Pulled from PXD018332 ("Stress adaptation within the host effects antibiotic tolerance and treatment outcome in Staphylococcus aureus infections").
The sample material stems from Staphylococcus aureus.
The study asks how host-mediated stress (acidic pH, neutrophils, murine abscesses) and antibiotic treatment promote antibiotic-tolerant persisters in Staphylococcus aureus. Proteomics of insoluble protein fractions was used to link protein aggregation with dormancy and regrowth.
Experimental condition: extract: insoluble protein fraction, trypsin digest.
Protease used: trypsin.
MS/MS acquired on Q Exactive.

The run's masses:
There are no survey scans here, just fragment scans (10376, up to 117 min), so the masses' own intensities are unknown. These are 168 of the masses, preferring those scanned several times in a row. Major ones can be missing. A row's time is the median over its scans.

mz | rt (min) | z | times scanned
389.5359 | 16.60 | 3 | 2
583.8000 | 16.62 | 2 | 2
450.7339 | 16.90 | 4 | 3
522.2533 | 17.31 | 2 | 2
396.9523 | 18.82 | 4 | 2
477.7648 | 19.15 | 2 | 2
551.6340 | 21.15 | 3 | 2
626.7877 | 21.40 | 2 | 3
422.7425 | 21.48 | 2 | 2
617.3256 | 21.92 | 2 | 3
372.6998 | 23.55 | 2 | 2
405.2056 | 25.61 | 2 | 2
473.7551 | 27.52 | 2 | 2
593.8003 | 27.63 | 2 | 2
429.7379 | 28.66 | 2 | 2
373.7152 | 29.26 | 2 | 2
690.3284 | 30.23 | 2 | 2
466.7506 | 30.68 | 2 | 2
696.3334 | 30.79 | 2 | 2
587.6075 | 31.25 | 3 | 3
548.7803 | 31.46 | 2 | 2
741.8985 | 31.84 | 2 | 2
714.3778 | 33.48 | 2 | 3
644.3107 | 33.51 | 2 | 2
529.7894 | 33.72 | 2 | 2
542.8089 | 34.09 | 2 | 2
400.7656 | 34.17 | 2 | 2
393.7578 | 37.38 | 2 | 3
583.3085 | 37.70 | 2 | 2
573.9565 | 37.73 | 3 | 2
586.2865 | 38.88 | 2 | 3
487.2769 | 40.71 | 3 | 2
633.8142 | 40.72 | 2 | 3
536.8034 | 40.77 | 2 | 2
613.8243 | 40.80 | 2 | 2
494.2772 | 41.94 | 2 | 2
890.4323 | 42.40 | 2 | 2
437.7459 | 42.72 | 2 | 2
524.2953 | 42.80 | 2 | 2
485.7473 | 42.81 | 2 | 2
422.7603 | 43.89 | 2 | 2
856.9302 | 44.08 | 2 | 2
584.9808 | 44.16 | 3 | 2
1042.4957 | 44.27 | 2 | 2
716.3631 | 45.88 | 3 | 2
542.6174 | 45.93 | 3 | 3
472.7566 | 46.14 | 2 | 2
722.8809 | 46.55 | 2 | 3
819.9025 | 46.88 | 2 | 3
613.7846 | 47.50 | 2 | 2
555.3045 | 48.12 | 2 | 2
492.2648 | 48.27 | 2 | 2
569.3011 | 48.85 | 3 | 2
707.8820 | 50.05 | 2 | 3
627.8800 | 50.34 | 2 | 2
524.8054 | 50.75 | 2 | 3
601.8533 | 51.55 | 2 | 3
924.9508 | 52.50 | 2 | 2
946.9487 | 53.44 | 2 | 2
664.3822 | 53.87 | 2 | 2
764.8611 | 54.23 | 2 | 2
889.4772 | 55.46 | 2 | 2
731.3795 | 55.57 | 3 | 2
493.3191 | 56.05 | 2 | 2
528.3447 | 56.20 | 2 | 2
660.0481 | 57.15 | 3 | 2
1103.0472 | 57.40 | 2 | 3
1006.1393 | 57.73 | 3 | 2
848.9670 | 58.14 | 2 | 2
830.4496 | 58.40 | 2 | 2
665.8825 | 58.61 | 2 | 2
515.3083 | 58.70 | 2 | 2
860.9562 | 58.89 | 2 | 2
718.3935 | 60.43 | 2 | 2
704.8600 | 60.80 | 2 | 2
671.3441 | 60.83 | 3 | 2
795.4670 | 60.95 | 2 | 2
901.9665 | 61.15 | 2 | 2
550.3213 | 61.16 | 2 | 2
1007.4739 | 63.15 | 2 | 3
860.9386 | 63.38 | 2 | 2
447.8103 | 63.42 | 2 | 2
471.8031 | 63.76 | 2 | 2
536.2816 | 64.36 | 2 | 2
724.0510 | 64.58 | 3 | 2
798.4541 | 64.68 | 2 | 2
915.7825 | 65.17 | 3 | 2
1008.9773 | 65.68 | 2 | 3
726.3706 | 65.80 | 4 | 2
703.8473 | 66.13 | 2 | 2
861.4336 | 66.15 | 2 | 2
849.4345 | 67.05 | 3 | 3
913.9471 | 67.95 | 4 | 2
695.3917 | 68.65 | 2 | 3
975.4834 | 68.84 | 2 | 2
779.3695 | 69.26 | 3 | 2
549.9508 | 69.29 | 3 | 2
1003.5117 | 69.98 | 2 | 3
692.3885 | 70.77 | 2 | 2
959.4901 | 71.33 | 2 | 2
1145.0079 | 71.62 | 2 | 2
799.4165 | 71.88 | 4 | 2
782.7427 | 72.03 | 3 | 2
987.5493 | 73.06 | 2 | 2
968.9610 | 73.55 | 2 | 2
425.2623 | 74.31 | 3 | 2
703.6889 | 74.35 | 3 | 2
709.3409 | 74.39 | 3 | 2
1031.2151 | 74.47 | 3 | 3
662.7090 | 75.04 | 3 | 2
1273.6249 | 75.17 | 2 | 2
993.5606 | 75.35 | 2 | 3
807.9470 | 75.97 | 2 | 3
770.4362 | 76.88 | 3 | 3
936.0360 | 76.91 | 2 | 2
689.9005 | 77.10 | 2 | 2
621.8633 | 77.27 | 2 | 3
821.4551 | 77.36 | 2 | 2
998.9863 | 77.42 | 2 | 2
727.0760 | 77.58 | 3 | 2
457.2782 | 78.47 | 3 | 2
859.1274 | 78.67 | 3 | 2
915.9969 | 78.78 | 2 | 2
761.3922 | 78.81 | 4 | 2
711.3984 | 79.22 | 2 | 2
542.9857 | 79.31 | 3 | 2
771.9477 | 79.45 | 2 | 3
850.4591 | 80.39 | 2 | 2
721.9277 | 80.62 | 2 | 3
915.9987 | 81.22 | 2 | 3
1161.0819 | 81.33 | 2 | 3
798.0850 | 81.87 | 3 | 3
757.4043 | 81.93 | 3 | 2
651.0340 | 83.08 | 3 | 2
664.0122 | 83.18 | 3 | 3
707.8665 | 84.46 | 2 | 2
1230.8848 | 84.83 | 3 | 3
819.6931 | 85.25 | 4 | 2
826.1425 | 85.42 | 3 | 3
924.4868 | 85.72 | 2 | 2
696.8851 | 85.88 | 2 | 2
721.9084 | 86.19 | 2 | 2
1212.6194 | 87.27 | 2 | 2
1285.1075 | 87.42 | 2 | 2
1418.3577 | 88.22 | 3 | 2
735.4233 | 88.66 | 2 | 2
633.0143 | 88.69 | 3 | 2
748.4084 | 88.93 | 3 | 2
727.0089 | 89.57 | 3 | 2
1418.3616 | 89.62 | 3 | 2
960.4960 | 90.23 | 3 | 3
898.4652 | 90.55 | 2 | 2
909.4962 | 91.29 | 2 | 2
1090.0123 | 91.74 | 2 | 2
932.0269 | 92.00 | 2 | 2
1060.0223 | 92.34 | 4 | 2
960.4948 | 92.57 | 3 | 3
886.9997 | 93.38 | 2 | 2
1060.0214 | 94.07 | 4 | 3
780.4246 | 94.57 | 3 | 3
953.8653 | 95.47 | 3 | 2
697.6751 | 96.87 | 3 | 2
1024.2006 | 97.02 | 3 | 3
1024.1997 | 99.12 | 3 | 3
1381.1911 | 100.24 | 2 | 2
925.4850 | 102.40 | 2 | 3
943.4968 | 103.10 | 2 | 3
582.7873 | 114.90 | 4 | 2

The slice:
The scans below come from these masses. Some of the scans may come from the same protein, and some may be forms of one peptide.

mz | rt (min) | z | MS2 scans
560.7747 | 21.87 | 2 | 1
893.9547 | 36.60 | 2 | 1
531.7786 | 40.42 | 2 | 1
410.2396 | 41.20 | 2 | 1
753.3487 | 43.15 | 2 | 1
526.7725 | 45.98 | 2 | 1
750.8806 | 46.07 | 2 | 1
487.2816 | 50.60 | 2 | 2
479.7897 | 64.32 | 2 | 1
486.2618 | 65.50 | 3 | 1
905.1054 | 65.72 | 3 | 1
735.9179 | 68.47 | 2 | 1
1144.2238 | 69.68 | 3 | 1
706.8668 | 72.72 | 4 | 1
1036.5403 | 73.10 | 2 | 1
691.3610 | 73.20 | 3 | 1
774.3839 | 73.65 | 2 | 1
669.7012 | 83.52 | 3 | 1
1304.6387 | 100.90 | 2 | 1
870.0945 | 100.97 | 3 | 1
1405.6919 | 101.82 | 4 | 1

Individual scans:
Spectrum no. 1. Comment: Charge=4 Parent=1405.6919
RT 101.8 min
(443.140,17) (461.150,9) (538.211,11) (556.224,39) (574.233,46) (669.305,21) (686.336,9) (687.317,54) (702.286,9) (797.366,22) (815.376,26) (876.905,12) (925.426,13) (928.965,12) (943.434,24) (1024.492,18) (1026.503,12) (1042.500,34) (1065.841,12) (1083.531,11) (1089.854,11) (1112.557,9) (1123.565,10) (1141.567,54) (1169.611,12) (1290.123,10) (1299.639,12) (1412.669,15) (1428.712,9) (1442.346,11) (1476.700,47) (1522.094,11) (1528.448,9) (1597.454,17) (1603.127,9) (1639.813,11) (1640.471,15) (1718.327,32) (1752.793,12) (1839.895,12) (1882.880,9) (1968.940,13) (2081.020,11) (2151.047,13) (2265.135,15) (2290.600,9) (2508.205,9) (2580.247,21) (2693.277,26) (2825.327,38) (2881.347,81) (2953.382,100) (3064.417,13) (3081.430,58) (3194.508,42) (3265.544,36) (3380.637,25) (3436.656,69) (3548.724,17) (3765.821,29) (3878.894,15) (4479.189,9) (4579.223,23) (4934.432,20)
Suggested sequence: unassigned

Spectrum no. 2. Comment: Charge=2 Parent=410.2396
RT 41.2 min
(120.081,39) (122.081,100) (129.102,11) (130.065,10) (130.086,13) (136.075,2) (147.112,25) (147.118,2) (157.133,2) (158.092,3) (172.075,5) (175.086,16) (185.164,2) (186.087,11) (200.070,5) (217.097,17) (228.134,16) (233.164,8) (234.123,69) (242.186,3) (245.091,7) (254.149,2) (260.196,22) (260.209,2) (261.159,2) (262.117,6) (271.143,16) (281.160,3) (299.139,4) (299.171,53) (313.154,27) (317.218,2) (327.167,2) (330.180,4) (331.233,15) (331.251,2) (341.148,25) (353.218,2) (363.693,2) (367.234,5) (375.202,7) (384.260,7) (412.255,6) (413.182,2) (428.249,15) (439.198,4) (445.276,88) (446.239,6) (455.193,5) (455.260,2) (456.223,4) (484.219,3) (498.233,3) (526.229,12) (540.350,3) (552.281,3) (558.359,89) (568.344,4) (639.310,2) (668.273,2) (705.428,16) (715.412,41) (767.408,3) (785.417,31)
Suggested sequence: NFINAIK
Reliability: 99%
Explained peaks: y1 147.112 | y2 260.196 | y3 331.233 | y4 445.276 | y5 558.359 | y6 705.428 | y6++ 353.218 | b2 262.117 | b3 375.202 | y1-H2O 129.102 | y1-NH3 130.086 | y2-H2O 242.186 | y4-NH3 428.249 | b2-NH3 245.091 | a2 234.123 | int(NA-CO) 158.092 | int(NA) 186.087 | int(IN) 228.134 | int(FI-CO) 233.164 | int(FI) 261.159 | int(INA) 299.171 | int(INAI) 412.255 | int(FINA) 446.239 | imm. F 120.081

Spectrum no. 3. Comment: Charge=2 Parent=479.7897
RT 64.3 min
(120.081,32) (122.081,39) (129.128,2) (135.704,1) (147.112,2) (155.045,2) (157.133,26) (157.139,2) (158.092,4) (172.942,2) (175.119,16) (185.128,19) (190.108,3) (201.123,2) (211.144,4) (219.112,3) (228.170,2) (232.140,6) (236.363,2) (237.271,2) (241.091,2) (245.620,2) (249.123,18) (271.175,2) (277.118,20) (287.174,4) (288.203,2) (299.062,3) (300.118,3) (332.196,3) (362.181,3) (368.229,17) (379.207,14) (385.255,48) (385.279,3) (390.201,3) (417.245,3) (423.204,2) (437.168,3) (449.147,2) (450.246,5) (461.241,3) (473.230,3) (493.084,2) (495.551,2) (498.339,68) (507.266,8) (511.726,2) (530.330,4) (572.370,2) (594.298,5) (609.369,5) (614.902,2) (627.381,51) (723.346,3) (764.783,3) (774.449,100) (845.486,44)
Suggested sequence: LAFEIPLR
Reliability: 99%
Explained peaks: y1 175.119 | y2 288.203 | y3 385.255 | y4 498.339 | y5 627.381 | y6 774.449 | y7 845.486 | b2 185.128 | b3 332.196 | b4 461.241 | y1-NH3 158.092 | y2-NH3 271.175 | y3-NH3 368.229 | y5-H2O 609.369 | a2 157.133 | int(IP) 211.144 | int(AF) 219.112 | int(FE-CO) 249.123 | int(FE) 277.118 | int(FEI) 390.201 | imm. F 120.081

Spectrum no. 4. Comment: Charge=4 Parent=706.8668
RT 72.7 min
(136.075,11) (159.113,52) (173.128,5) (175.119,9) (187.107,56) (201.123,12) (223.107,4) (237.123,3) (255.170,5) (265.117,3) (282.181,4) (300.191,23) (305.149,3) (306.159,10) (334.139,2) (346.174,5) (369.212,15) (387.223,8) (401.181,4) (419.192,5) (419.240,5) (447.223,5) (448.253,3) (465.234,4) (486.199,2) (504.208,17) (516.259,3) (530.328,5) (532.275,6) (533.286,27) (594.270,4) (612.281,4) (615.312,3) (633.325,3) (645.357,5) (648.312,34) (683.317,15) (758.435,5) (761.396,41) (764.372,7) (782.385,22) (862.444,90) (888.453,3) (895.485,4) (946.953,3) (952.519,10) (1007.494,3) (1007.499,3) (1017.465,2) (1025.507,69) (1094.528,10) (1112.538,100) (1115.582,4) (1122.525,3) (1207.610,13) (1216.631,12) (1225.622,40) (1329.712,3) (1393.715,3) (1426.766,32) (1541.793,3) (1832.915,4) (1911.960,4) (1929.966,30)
Suggested sequence: MEHTIAVIPGSFDPITYGHLDIIER
Reliability: 99%
Explained peaks: y1 175.119 | y4 530.328 | y5 645.357 | y6 758.435 | y7++ 448.253 | y8 952.519 | y9 1115.582 | y10 1216.631 | y11 1329.712 | y12 1426.766 | y13 1541.793 | y15++ 888.453 | y16 1832.915 | b5 612.281 | b6 683.317 | b7 782.385 | b5-H2O 594.270 | b7-H2O 764.372 | b12-H2O++ 633.325 | int(PGSFD) 504.208 | int(PITYG) 532.275 | imm. Y 136.075
Likely also present: SVLSYTLDNIMR, 2+, precursor 706.37. Ions: b2 187.107 | b3 300.191 | y2 306.159 | b4 387.223 | y3 419.240 | y4 533.286 | y5 648.312 | y6 761.396 | y7 862.444 | y8 1025.507 | y9 1112.538 | y10 1225.622

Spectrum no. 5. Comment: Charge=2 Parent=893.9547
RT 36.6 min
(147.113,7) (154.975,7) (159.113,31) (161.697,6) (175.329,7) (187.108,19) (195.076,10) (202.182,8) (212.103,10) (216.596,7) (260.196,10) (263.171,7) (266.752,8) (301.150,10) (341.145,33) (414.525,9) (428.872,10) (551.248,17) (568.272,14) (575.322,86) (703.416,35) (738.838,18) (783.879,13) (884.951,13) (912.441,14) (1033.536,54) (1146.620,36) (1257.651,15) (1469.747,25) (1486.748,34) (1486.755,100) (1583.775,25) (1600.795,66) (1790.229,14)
Suggested sequence: SVNPNELNTDKPSMLK
Reliability: 99%
Explained peaks: y1 147.113 | y2 260.196 | y5 575.322 | y6 703.416 | y9 1033.536 | y10 1146.620 | y13 1486.755 | y14 1600.795 | b2 187.108 | b3 301.150 | y11-H2O 1257.651 | y14-NH3 1583.775 | a2 159.113 | prec-H2O++ 884.951 | int(NP) 212.103 | int(PNE) 341.145 | int(PNELN) 568.272

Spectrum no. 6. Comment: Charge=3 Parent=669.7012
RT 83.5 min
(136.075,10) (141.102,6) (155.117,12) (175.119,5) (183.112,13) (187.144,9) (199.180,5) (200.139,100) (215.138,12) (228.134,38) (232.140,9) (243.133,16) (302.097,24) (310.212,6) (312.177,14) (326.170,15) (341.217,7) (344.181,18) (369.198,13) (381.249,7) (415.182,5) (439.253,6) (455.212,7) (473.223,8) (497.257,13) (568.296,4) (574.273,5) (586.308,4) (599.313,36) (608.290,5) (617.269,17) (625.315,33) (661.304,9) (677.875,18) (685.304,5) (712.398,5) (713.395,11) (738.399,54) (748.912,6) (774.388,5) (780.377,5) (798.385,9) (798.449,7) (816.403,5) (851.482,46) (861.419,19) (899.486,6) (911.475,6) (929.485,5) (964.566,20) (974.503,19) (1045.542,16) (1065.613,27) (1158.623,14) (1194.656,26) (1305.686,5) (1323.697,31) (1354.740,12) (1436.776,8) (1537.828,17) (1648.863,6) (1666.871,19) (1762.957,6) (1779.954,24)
Suggested sequence: NIIETIEETLIIQQHGR
Reliability: 99%
Explained peaks: y1 175.119 | y2 232.140 | y3 369.198 | y4 497.257 | y5 625.315 | y6 738.399 | y7 851.482 | y8 964.566 | y9 1065.613 | y10 1194.656 | y11 1323.697 | y12 1436.776 | y13 1537.828 | y14 1666.871 | y15 1779.954 | b2 228.134 | b3 341.217 | y5-NH3 608.290 | y11-H2O 1305.686 | y14-H2O 1648.863 | a2 200.139 | int(TI-CO) 187.144 | int(TI) 215.138 | int(IE) 243.133 | int(IET-H2O) 326.170 | int(IET) 344.181 | int(ETIE) 473.223

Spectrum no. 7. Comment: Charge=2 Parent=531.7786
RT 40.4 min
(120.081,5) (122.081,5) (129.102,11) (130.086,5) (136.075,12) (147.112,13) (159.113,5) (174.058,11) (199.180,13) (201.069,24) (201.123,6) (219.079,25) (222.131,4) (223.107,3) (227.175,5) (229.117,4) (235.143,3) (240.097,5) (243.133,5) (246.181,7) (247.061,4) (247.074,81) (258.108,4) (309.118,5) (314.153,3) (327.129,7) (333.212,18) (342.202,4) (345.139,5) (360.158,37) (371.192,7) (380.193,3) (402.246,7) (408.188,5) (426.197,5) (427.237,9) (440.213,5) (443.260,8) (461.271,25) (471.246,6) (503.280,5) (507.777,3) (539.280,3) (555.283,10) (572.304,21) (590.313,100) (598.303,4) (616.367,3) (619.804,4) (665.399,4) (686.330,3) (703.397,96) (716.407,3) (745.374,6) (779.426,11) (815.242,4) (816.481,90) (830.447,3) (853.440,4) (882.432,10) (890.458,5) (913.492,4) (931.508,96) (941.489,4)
Suggested sequence: MDLIEQSVK
Reliability: 99%
Explained peaks: y1 147.112 | y2 246.181 | y3 333.212 | y4 461.271 | y5 590.313 | y6 703.397 | y7 816.481 | y8 931.508 | b2 247.074 | b3 360.158 | y1-H2O 129.102 | y1-NH3 130.086 | y4-H2O 443.260 | y4-H2O++ 222.131 | y5-H2O 572.304 | y8-H2O 913.492 | a2 219.079 | int(LI-CO) 199.180 | int(DL-CO) 201.123 | int(LI) 227.175 | int(DL) 229.117 | int(EQ-H2O) 240.097 | int(IE) 243.133 | int(EQ) 258.108 | int(EQS-H2O) 327.129 | int(DLI) 342.202 | int(EQS) 345.139 | int(IEQ) 371.192 | int(DLIE) 471.246

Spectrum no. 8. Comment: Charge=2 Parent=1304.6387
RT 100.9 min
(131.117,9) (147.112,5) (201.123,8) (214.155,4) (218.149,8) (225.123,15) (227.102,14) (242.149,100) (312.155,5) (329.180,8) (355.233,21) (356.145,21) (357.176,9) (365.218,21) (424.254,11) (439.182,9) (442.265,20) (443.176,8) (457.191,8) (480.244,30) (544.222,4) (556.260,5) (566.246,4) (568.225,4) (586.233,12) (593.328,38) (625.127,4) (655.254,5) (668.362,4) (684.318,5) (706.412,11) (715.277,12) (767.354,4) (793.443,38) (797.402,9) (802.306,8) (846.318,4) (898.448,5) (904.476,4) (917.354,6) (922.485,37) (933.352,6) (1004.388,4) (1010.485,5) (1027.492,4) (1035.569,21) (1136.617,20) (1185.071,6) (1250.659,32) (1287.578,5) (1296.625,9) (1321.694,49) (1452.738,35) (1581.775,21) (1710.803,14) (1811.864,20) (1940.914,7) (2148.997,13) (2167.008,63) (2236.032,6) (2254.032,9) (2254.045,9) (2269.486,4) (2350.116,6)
Suggested sequence: LQISPEETEEMANTLESILDFAK
Reliability: 99%
Explained peaks: y1 147.112 | y2 218.149 | y3 365.218 | y4 480.244 | y5 593.328 | y6 706.412 | y7 793.443 | y8 922.485 | y9 1035.569 | y10 1136.617 | y11 1250.659 | y12 1321.694 | y13 1452.738 | y14 1581.775 | y16 1811.864 | y17 1940.914 | y19 2167.008 | y20 2254.045 | b2 242.149 | b3 355.233 | b4 442.265 | b6 668.362 | b7 797.402 | b8 898.448 | b9 1027.492 | b11 1287.578 | y2-NH3 201.123 | y8-H2O 904.476 | y19-H2O 2148.997 | y20-H2O 2236.032 | b2-NH3 225.123 | b4-H2O 424.254 | a2 214.155 | int(PE) 227.102 | int(QIS) 329.180 | int(PEE) 356.145 | int(SPEE) 443.176 | int(PEET) 457.191 | int(PEETE) 586.233 | int(PEETEE) 715.277

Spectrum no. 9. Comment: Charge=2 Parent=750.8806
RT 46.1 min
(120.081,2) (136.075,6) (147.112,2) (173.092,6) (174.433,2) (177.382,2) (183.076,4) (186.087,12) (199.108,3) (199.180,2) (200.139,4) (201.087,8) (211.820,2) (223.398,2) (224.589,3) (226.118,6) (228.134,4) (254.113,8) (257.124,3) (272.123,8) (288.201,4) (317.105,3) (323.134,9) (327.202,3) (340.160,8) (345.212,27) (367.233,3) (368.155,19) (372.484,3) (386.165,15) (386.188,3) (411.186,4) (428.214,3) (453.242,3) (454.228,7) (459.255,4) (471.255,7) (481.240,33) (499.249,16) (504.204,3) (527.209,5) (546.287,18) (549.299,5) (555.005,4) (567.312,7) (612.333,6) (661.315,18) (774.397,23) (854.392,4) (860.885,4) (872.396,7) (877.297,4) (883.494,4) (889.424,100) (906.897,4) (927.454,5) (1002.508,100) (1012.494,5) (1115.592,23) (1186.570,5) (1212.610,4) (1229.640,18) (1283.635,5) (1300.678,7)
Suggested sequence: EAANLIDLDSNPTK
Reliability: 99%
Explained peaks: y1 147.112 | y3 345.212 | y4 459.255 | y5 546.287 | y6 661.315 | y7 774.397 | y8 889.424 | y9 1002.508 | y10 1115.592 | y11 1229.640 | y12 1300.678 | b2 201.087 | b3 272.123 | b4 386.165 | b5 499.249 | b6 612.333 | y3-H2O 327.202 | y8-NH3 872.396 | y10-H2O++ 549.299 | y11-NH3 1212.610 | y12-NH3 1283.635 | b2-H2O 183.076 | b3-H2O 254.113 | b4-H2O 368.155 | b5-H2O 481.240 | a2 173.092 | a5 471.255 | int(AN) 186.087 | int(PT) 199.108 | int(NL-CO) 200.139 | int(NL) 228.134 | int(AAN) 257.124

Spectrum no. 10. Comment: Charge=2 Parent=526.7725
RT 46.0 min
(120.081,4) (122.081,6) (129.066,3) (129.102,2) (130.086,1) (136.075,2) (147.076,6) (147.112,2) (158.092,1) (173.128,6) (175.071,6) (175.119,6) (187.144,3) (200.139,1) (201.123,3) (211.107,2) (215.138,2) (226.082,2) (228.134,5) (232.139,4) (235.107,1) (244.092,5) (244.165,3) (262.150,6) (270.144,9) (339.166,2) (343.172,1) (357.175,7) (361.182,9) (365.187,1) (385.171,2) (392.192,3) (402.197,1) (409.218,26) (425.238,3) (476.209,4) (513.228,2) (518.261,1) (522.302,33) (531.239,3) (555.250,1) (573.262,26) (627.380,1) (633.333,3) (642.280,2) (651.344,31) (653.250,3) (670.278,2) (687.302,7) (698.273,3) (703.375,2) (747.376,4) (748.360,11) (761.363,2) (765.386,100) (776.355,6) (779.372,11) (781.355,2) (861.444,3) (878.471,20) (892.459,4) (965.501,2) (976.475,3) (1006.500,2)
Suggested sequence: SSINEIFSR
Reliability: 99%
Explained peaks: y1 175.119 | y2 262.150 | y3 409.218 | y4 522.302 | y5 651.344 | y6 765.386 | y7 878.471 | y8 965.501 | b2 175.071 | b4 402.197 | b5 531.239 | y1-NH3 158.092 | y3-NH3 392.192 | y5-H2O 633.333 | y6-H2O 747.376 | y6-NH3 748.360 | y7-NH3 861.444 | b3-H2O 270.144 | b4-NH3 385.171 | b5-H2O 513.228 | a2 147.076 | prec-NH3++ 518.261 | int(SI-CO) 173.128 | int(IN-CO) 200.139 | int(SI) 201.123 | int(NE-H2O) 226.082 | int(IN) 228.134 | int(FS) 235.107 | int(NE) 244.092 | int(INE-H2O) 339.166 | int(INE) 357.175 | imm. F 120.081

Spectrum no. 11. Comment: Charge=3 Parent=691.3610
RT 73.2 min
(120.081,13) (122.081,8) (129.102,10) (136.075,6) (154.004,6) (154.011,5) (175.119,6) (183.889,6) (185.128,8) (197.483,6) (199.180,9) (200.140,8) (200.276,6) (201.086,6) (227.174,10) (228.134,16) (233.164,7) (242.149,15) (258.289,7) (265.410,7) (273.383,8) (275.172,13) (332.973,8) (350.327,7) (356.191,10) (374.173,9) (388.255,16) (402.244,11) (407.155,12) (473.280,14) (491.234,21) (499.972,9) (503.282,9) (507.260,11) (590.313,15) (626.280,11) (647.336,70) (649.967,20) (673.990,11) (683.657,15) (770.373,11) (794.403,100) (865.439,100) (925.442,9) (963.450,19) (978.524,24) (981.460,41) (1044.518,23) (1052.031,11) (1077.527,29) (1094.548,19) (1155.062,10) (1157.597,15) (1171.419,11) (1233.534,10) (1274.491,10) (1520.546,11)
Suggested sequence: QINPLDNEGLLAFGSDLQK
Reliability: 99%
Explained peaks: y2 275.172 | y3 388.255 | y4 503.282 | y5 590.313 | y6 647.336 | y7 794.403 | y8 865.439 | y9 978.524 | b2 242.149 | b3 356.191 | b9 981.460 | b10 1094.548 | y1-H2O 129.102 | b9-H2O 963.450 | b10-NH3 1077.527 | int(LA) 185.128 | int(LL-CO) 199.180 | int(IN-CO) 200.140 | int(LL) 227.174 | int(IN) 228.134 | int(FGSD) 407.155 | int(PLDNEG) 626.280 | imm. F 120.081

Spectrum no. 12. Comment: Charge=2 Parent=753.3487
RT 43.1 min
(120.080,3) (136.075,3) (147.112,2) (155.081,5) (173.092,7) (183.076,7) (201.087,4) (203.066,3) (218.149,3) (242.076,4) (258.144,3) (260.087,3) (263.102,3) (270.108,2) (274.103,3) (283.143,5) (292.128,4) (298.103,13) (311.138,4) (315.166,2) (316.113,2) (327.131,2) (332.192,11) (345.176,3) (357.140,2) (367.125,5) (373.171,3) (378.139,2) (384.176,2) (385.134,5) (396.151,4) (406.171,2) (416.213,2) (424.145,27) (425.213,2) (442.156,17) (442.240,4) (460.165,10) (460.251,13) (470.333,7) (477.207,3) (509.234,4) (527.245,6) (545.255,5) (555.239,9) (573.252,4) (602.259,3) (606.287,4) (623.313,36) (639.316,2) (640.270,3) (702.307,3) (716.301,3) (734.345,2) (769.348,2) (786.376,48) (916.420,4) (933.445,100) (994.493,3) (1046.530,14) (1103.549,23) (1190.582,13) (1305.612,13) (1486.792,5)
Suggested sequence: EADSGIFYYQNAK
Reliability: 99%
Explained peaks: y1 147.112 | y2 218.149 | y3 332.192 | y4 460.251 | y5 623.313 | y6 786.376 | y7 933.445 | y8 1046.530 | y9 1103.549 | y10 1190.582 | y11 1305.612 | b2 201.087 | b3 316.113 | b5 460.165 | b6 573.252 | y3-NH3 315.166 | y4-H2O 442.240 | y5-NH3 606.287 | y6-NH3 769.348 | y7-NH3 916.420 | b2-H2O 183.076 | b3-H2O 298.103 | b4-H2O 385.134 | b5-H2O 442.156 | b6-H2O 555.239 | b7-H2O 702.307 | a2 173.092 | a6 545.255 | int(DS) 203.066 | int(DSG-H2O) 242.076 | int(SGI) 258.144 | int(DSG) 260.087 | int(ADS) 274.103 | int(FY-CO) 283.143 | int(YQ) 292.128 | int(FY) 311.138 | int(YY) 327.131 | int(DSGI) 373.171 | int(YQN) 406.171 | int(YQNA) 477.207 | int(FYYQ) 602.259 | imm. F 120.080 | imm. Y 136.075

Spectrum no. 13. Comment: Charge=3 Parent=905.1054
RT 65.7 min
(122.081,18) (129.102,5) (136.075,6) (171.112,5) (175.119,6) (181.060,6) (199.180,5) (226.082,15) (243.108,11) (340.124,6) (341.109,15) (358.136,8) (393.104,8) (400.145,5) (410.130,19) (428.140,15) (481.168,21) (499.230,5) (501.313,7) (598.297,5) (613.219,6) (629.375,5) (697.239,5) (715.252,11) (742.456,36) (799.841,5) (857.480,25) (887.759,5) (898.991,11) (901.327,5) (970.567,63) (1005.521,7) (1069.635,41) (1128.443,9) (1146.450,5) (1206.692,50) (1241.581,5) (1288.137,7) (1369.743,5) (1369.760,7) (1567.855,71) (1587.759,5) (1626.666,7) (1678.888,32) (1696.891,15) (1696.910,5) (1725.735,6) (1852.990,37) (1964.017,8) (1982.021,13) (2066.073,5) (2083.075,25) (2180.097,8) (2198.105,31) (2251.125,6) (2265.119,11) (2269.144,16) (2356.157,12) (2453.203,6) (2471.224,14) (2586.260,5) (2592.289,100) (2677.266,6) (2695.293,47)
Suggested sequence: QNDSADTEGVEPTYHVLDLQNVLR
Reliability: 99%
Explained peaks: y1 175.119 | y4 501.313 | y5 629.375 | y6 742.456 | y7 857.480 | y8 970.567 | y9 1069.635 | y10 1206.692 | y11 1369.760 | y13 1567.855 | y14 1696.910 | y16 1852.990 | y17 1982.021 | y18 2083.075 | y19 2198.105 | y20 2269.144 | y21 2356.157 | b2 243.108 | b3 358.136 | b11 1146.450 | y14-H2O 1678.888 | y17-H2O 1964.017 | y19-H2O 2180.097 | y20-H2O 2251.125 | y22-H2O 2453.203 | b2-NH3 226.082 | b3-H2O 340.124 | b3-NH3 341.109 | b4-NH3 428.140 | b6-H2O 613.219 | b7-NH3 715.252 | b11-H2O 1128.443 | b15-H2O 1626.666 | b16-H2O 1725.735 | int(PTYH) 499.230 | int(PTYHV) 598.297 | imm. Y 136.075

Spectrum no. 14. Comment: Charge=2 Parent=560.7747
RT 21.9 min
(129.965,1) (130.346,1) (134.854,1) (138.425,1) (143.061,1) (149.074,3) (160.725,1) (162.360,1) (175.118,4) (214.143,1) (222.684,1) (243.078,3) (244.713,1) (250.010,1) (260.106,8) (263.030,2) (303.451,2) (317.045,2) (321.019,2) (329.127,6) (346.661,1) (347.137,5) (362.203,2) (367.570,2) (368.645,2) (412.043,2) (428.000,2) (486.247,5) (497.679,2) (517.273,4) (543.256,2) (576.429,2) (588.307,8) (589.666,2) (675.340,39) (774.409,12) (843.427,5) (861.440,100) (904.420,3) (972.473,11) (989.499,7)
Suggested sequence: MQSVSAQVDR
Reliability: 99%
Explained peaks: y1 175.118 | y4 517.273 | y5 588.307 | y6 675.340 | y7 774.409 | y8 861.440 | y9 989.499 | b2 260.106 | b3 347.137 | y8-H2O 843.427 | y9-NH3 972.473 | y9-H2O++ 486.247 | b2-NH3 243.078 | b3-H2O 329.127

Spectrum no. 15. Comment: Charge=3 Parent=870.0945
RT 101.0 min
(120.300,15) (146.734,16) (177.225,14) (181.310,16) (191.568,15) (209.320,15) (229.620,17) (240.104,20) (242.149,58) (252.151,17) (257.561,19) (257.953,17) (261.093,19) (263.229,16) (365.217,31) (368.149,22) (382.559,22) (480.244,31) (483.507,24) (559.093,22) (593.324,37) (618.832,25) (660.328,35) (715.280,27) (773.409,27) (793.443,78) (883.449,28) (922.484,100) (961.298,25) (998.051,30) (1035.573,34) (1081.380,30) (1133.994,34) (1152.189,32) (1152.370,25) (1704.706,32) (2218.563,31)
The same neutral mass as scan 8, at another charge and at about the same time. The peaks in common include that scan's b2, y3, y4, y5, y7, y8 and y9.
Suggested sequence: LQISPEETEEMANTLESILDFAK
Reliability: 90%
Explained peaks: y3 365.217 | y4 480.244 | y5 593.324 | y7 793.443 | y8 922.484 | y9 1035.573 | b2 242.149 | int(PEETEE) 715.280

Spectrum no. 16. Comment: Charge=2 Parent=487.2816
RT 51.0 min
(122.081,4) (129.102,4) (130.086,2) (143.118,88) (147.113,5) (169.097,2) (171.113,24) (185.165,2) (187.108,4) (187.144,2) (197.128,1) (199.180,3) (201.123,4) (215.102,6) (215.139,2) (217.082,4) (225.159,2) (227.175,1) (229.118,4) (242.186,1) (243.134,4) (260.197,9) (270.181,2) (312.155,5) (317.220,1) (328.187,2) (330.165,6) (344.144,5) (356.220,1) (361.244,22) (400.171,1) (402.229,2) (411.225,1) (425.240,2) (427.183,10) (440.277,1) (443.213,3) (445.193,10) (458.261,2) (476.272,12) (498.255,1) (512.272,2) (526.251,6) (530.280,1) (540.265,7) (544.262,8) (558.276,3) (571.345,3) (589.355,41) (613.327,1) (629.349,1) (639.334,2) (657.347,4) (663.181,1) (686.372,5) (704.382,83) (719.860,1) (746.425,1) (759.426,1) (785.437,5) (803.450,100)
Suggested sequence: GIVDLDTLK
Reliability: 99%
Explained peaks: y1 147.113 | y2 260.197 | y3 361.244 | y4 476.272 | y5 589.355 | y6 704.382 | y7 803.450 | y7++ 402.229 | b2 171.113 | b3 270.181 | y1-H2O 129.102 | y1-NH3 130.086 | y4-H2O 458.261 | y5-H2O 571.345 | y6-H2O 686.372 | y7-H2O 785.437 | a2 143.118 | a3 242.186 | int(VD-CO) 187.108 | int(TL-CO) 187.144 | int(TL-H2O) 197.128 | int(DL-CO) 201.123 | int(VD) 215.102 | int(TL) 215.139 | int(DT) 217.082 | int(DL) 229.118 | int(LDT-H2O) 312.155 | int(IVD) 328.187 | int(LDT) 330.165 | int(DLD) 344.144 | int(VDLD) 443.213 | int(DLDT) 445.193

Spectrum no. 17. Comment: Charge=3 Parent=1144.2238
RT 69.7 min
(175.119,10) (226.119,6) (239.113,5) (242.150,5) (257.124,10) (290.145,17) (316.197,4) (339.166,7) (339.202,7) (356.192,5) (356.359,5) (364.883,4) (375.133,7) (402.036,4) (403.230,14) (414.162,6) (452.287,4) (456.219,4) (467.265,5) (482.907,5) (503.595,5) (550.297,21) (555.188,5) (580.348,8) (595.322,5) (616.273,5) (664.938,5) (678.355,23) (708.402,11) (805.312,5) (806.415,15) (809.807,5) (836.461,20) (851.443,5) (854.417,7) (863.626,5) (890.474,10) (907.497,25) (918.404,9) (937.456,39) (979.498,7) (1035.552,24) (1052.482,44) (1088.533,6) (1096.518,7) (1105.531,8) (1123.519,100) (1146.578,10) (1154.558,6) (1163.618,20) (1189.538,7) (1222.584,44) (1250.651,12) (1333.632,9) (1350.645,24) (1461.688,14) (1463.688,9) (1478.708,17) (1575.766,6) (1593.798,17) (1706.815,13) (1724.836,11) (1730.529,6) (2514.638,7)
Suggested sequence: LPQLQQQAQQSTNQMDIQQVADMQQFIDR
Reliability: 99%
Explained peaks: y1 175.119 | y2 290.145 | y3 403.230 | y4 550.297 | y5 678.355 | y6 806.415 | y7 937.456 | y8 1052.482 | y9 1123.519 | y10 1222.584 | y11 1350.645 | y12 1478.708 | y14 1706.815 | b3 339.202 | b4 452.287 | b5 580.348 | b6 708.402 | b7 836.461 | b8 907.497 | b9 1035.552 | b10 1163.618 | b11 1250.651 | b14 1593.798 | b15 1724.836 | y12-NH3 1461.688 | y20-H2O++ 1189.538 | b8-NH3 890.474 | int(PQ) 226.119 | int(QL) 242.150 | int(QQ) 257.124 | int(QQV) 356.192 | int(QMD) 375.133 | int(QQQA) 456.219 | int(PQLQQ) 595.322

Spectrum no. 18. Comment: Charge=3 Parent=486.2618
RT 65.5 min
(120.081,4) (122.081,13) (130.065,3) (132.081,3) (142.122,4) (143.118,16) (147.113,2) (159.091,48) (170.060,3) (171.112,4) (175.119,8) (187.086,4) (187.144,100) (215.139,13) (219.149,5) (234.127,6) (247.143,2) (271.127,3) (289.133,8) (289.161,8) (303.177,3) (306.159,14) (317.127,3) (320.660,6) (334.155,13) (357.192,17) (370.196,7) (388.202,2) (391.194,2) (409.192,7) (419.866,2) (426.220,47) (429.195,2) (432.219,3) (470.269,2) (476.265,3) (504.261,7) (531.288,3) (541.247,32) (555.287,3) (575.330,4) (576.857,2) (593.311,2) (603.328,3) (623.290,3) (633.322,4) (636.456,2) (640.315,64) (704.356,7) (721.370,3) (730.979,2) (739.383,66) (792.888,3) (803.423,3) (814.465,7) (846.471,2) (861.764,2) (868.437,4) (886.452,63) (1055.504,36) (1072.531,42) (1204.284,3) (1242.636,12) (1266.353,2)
Suggested sequence: TLGIWFVVDHNR
Reliability: 99%
Explained peaks: y1 175.119 | y2 289.161 | y3 426.220 | y4 541.247 | y4++ 271.127 | y5 640.315 | y5++ 320.660 | y6 739.383 | y6++ 370.196 | y7 886.452 | y8 1072.531 | y9++ 593.311 | y10 1242.636 | b2 215.139 | y3-NH3 409.192 | y5-NH3 623.290 | y6-H2O 721.370 | y7-H2O 868.437 | y8-NH3 1055.504 | b11-NH3++ 633.322 | a2 187.144 | int(LG-CO) 143.118 | int(LG) 171.112 | int(FV-CO) 219.149 | int(FV) 247.143 | int(WF-CO) 306.159 | int(WF) 334.155 | int(GIW) 357.192 | int(GIWF) 504.261 | imm. F 120.081 | imm. W 159.091

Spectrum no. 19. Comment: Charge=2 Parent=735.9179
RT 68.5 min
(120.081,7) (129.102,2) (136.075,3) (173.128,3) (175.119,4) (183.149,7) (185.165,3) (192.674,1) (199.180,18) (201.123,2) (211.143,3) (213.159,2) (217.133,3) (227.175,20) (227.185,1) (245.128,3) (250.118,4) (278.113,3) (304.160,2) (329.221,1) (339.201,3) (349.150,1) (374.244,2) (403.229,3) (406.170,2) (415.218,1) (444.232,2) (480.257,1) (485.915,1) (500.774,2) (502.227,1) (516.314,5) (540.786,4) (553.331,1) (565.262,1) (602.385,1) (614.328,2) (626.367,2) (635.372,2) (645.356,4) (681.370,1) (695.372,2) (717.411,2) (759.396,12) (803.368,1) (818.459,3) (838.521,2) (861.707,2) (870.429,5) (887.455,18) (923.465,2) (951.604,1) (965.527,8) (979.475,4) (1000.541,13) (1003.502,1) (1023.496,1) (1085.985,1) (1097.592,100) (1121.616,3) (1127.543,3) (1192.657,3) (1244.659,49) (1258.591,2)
Suggested sequence: LIFPLQNEIVER
Reliability: 99%
Explained peaks: y1 175.119 | y2 304.160 | y3 403.229 | y4 516.314 | y5 645.356 | y6 759.396 | y7 887.455 | y7++ 444.232 | y8 1000.541 | y8++ 500.774 | y9 1097.592 | y10 1244.659 | b2 227.175 | b3 374.244 | y7-NH3 870.429 | y9-NH3++ 540.786 | a2 199.180 | int(PL-CO) 183.149 | int(IV-CO) 185.165 | int(PL) 211.143 | int(IV) 213.159 | int(FP-CO) 217.133 | int(FP) 245.128 | int(PLQ) 339.201 | int(PLQNEI) 695.372 | imm. F 120.081

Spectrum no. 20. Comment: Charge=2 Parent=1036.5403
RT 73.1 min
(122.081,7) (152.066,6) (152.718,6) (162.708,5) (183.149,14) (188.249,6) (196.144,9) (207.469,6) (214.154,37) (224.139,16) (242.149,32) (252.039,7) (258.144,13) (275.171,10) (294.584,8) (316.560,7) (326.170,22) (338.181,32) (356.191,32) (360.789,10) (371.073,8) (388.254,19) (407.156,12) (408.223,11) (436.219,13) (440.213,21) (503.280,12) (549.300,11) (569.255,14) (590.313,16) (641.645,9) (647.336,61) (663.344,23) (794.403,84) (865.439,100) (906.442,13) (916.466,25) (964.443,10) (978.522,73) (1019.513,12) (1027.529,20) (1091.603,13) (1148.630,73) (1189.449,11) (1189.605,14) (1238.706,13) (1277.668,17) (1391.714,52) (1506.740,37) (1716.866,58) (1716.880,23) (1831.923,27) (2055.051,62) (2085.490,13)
The same neutral mass as scan 11, in a different charge state and at about the same time. Shared peaks include scan 11's y2, y3, y4, y5, y6, y7, y8 and y9.
Suggested sequence: QINPLDNEGLLAFGSDLQK
Reliability: 99%
Explained peaks: y2 275.171 | y3 388.254 | y4 503.280 | y5 590.313 | y6 647.336 | y7 794.403 | y8 865.439 | y9 978.522 | y10 1091.603 | y11 1148.630 | y12 1277.668 | y13 1391.714 | y14 1506.740 | y16 1716.880 | b2 242.149 | b3 356.191 | y2-NH3 258.144 | b2-H2O 224.139 | b3-H2O 338.181 | b4-NH3 436.219 | b5-NH3 549.300 | b6-H2O 663.344 | b9-NH3 964.443 | a2 214.154 | prec-H2O++ 1027.529 | int(PLD) 326.170 | int(FGSD) 407.156 | int(NPLD) 440.213 | int(PLDNE) 569.255

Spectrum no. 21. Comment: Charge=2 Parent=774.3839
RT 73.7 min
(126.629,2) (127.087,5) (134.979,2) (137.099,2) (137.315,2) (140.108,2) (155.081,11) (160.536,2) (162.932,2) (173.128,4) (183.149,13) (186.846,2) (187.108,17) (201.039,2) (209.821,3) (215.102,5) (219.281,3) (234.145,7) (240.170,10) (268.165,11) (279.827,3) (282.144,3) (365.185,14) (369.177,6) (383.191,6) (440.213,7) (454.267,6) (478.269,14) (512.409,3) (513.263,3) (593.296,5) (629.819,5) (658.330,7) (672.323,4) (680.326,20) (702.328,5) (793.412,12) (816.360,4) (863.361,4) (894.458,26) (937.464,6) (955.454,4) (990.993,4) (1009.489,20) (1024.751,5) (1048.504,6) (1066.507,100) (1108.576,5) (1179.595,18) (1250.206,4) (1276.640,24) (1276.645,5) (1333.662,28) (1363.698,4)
Suggested sequence: DVGPIGDTLSDLMSK
Reliability: 99%
Explained peaks: y2 234.145 | y3 365.185 | y4 478.269 | y5 593.296 | y6 680.326 | y7 793.412 | y8 894.458 | y9 1009.489 | y10 1066.507 | y11 1179.595 | y12 1276.645 | y13 1333.662 | b2 215.102 | b4 369.177 | y10-H2O 1048.504 | y12-H2O++ 629.819 | y13-H2O++ 658.330 | b10-H2O 937.464 | a2 187.108 | int(GP-CO) 127.087 | int(GP) 155.081 | int(GPI) 268.165 | int(PIGD) 383.191

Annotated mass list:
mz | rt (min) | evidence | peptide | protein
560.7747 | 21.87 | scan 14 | MQSVSAQVDR | SAV1406
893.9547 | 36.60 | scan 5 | SVNPNELNTDKPSMLK | SAV1406
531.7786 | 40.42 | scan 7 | MDLIEQSVK | coaD
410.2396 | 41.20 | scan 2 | NFINAIK | isaB
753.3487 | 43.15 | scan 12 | EADSGIFYYQNAK | isaB
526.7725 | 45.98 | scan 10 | SSINEIFSR | SAV1406
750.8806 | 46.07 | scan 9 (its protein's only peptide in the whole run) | EAANLIDLDSNPTK | kdpB1 (or a close relative) (rests on one peptide)
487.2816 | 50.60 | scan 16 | GIVDLDTLK | SAV1406
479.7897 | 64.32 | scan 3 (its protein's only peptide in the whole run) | LAFEIPLR | sdrM (rests on one peptide)
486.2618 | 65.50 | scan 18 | TLGIWFVVDHNR | isaB
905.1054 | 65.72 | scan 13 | QNDSADTEGVEPTYHVLDLQNVLR | gatC
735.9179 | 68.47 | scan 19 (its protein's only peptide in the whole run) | LIFPLQNEIVER | graS (rests on one peptide)
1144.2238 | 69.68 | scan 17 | LPQLQQQAQQSTNQMDIQQVADMQQFIDR | a variant or close relative of SAV1406
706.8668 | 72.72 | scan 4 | MEHTIAVIPGSFDPITYGHLDIIER | coaD
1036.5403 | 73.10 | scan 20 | QINPLDNEGLLAFGSDLQK | SAV1406
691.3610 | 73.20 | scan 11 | QINPLDNEGLLAFGSDLQK | SAV1406
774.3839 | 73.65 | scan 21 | DVGPIGDTLSDLMSK | SAV1406
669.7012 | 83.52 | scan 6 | NIIETIEETLIIQQHGR | SAV1406
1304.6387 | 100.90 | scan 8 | LQISPEETEEMANTLESILDFAK | gatC
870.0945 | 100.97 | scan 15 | LQISPEETEEMANTLESILDFAK | gatC
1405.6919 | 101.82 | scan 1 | no label | -

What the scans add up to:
- Scans 2, 12 and 18: 3 peptides of Immunodominant staphylococcal antigen B (isaB, Q9LAB5). These scans cover residues 59-65, 135-147 and 149-160 of its 175 residues.
- Scans 4 and 7: 2 peptides of Phosphopantetheine adenylyltransferase (coaD, P63818). These scans cover residues 1-25 and 53-61 of its 160 residues.
- Scans 5, 6, 10, 11, 14, 16, 17, 20 and 21: 8 peptides of TelA-like protein SAV1406 (SAV1406, P60107) or of its close relatives.
- Scans 8, 13 and 15: 2 peptides of Aspartyl/glutamyl-tRNA(Asn/Gln) amidotransferase subunit C (gatC, P68809). These scans cover residues 18-64 of its 100 residues.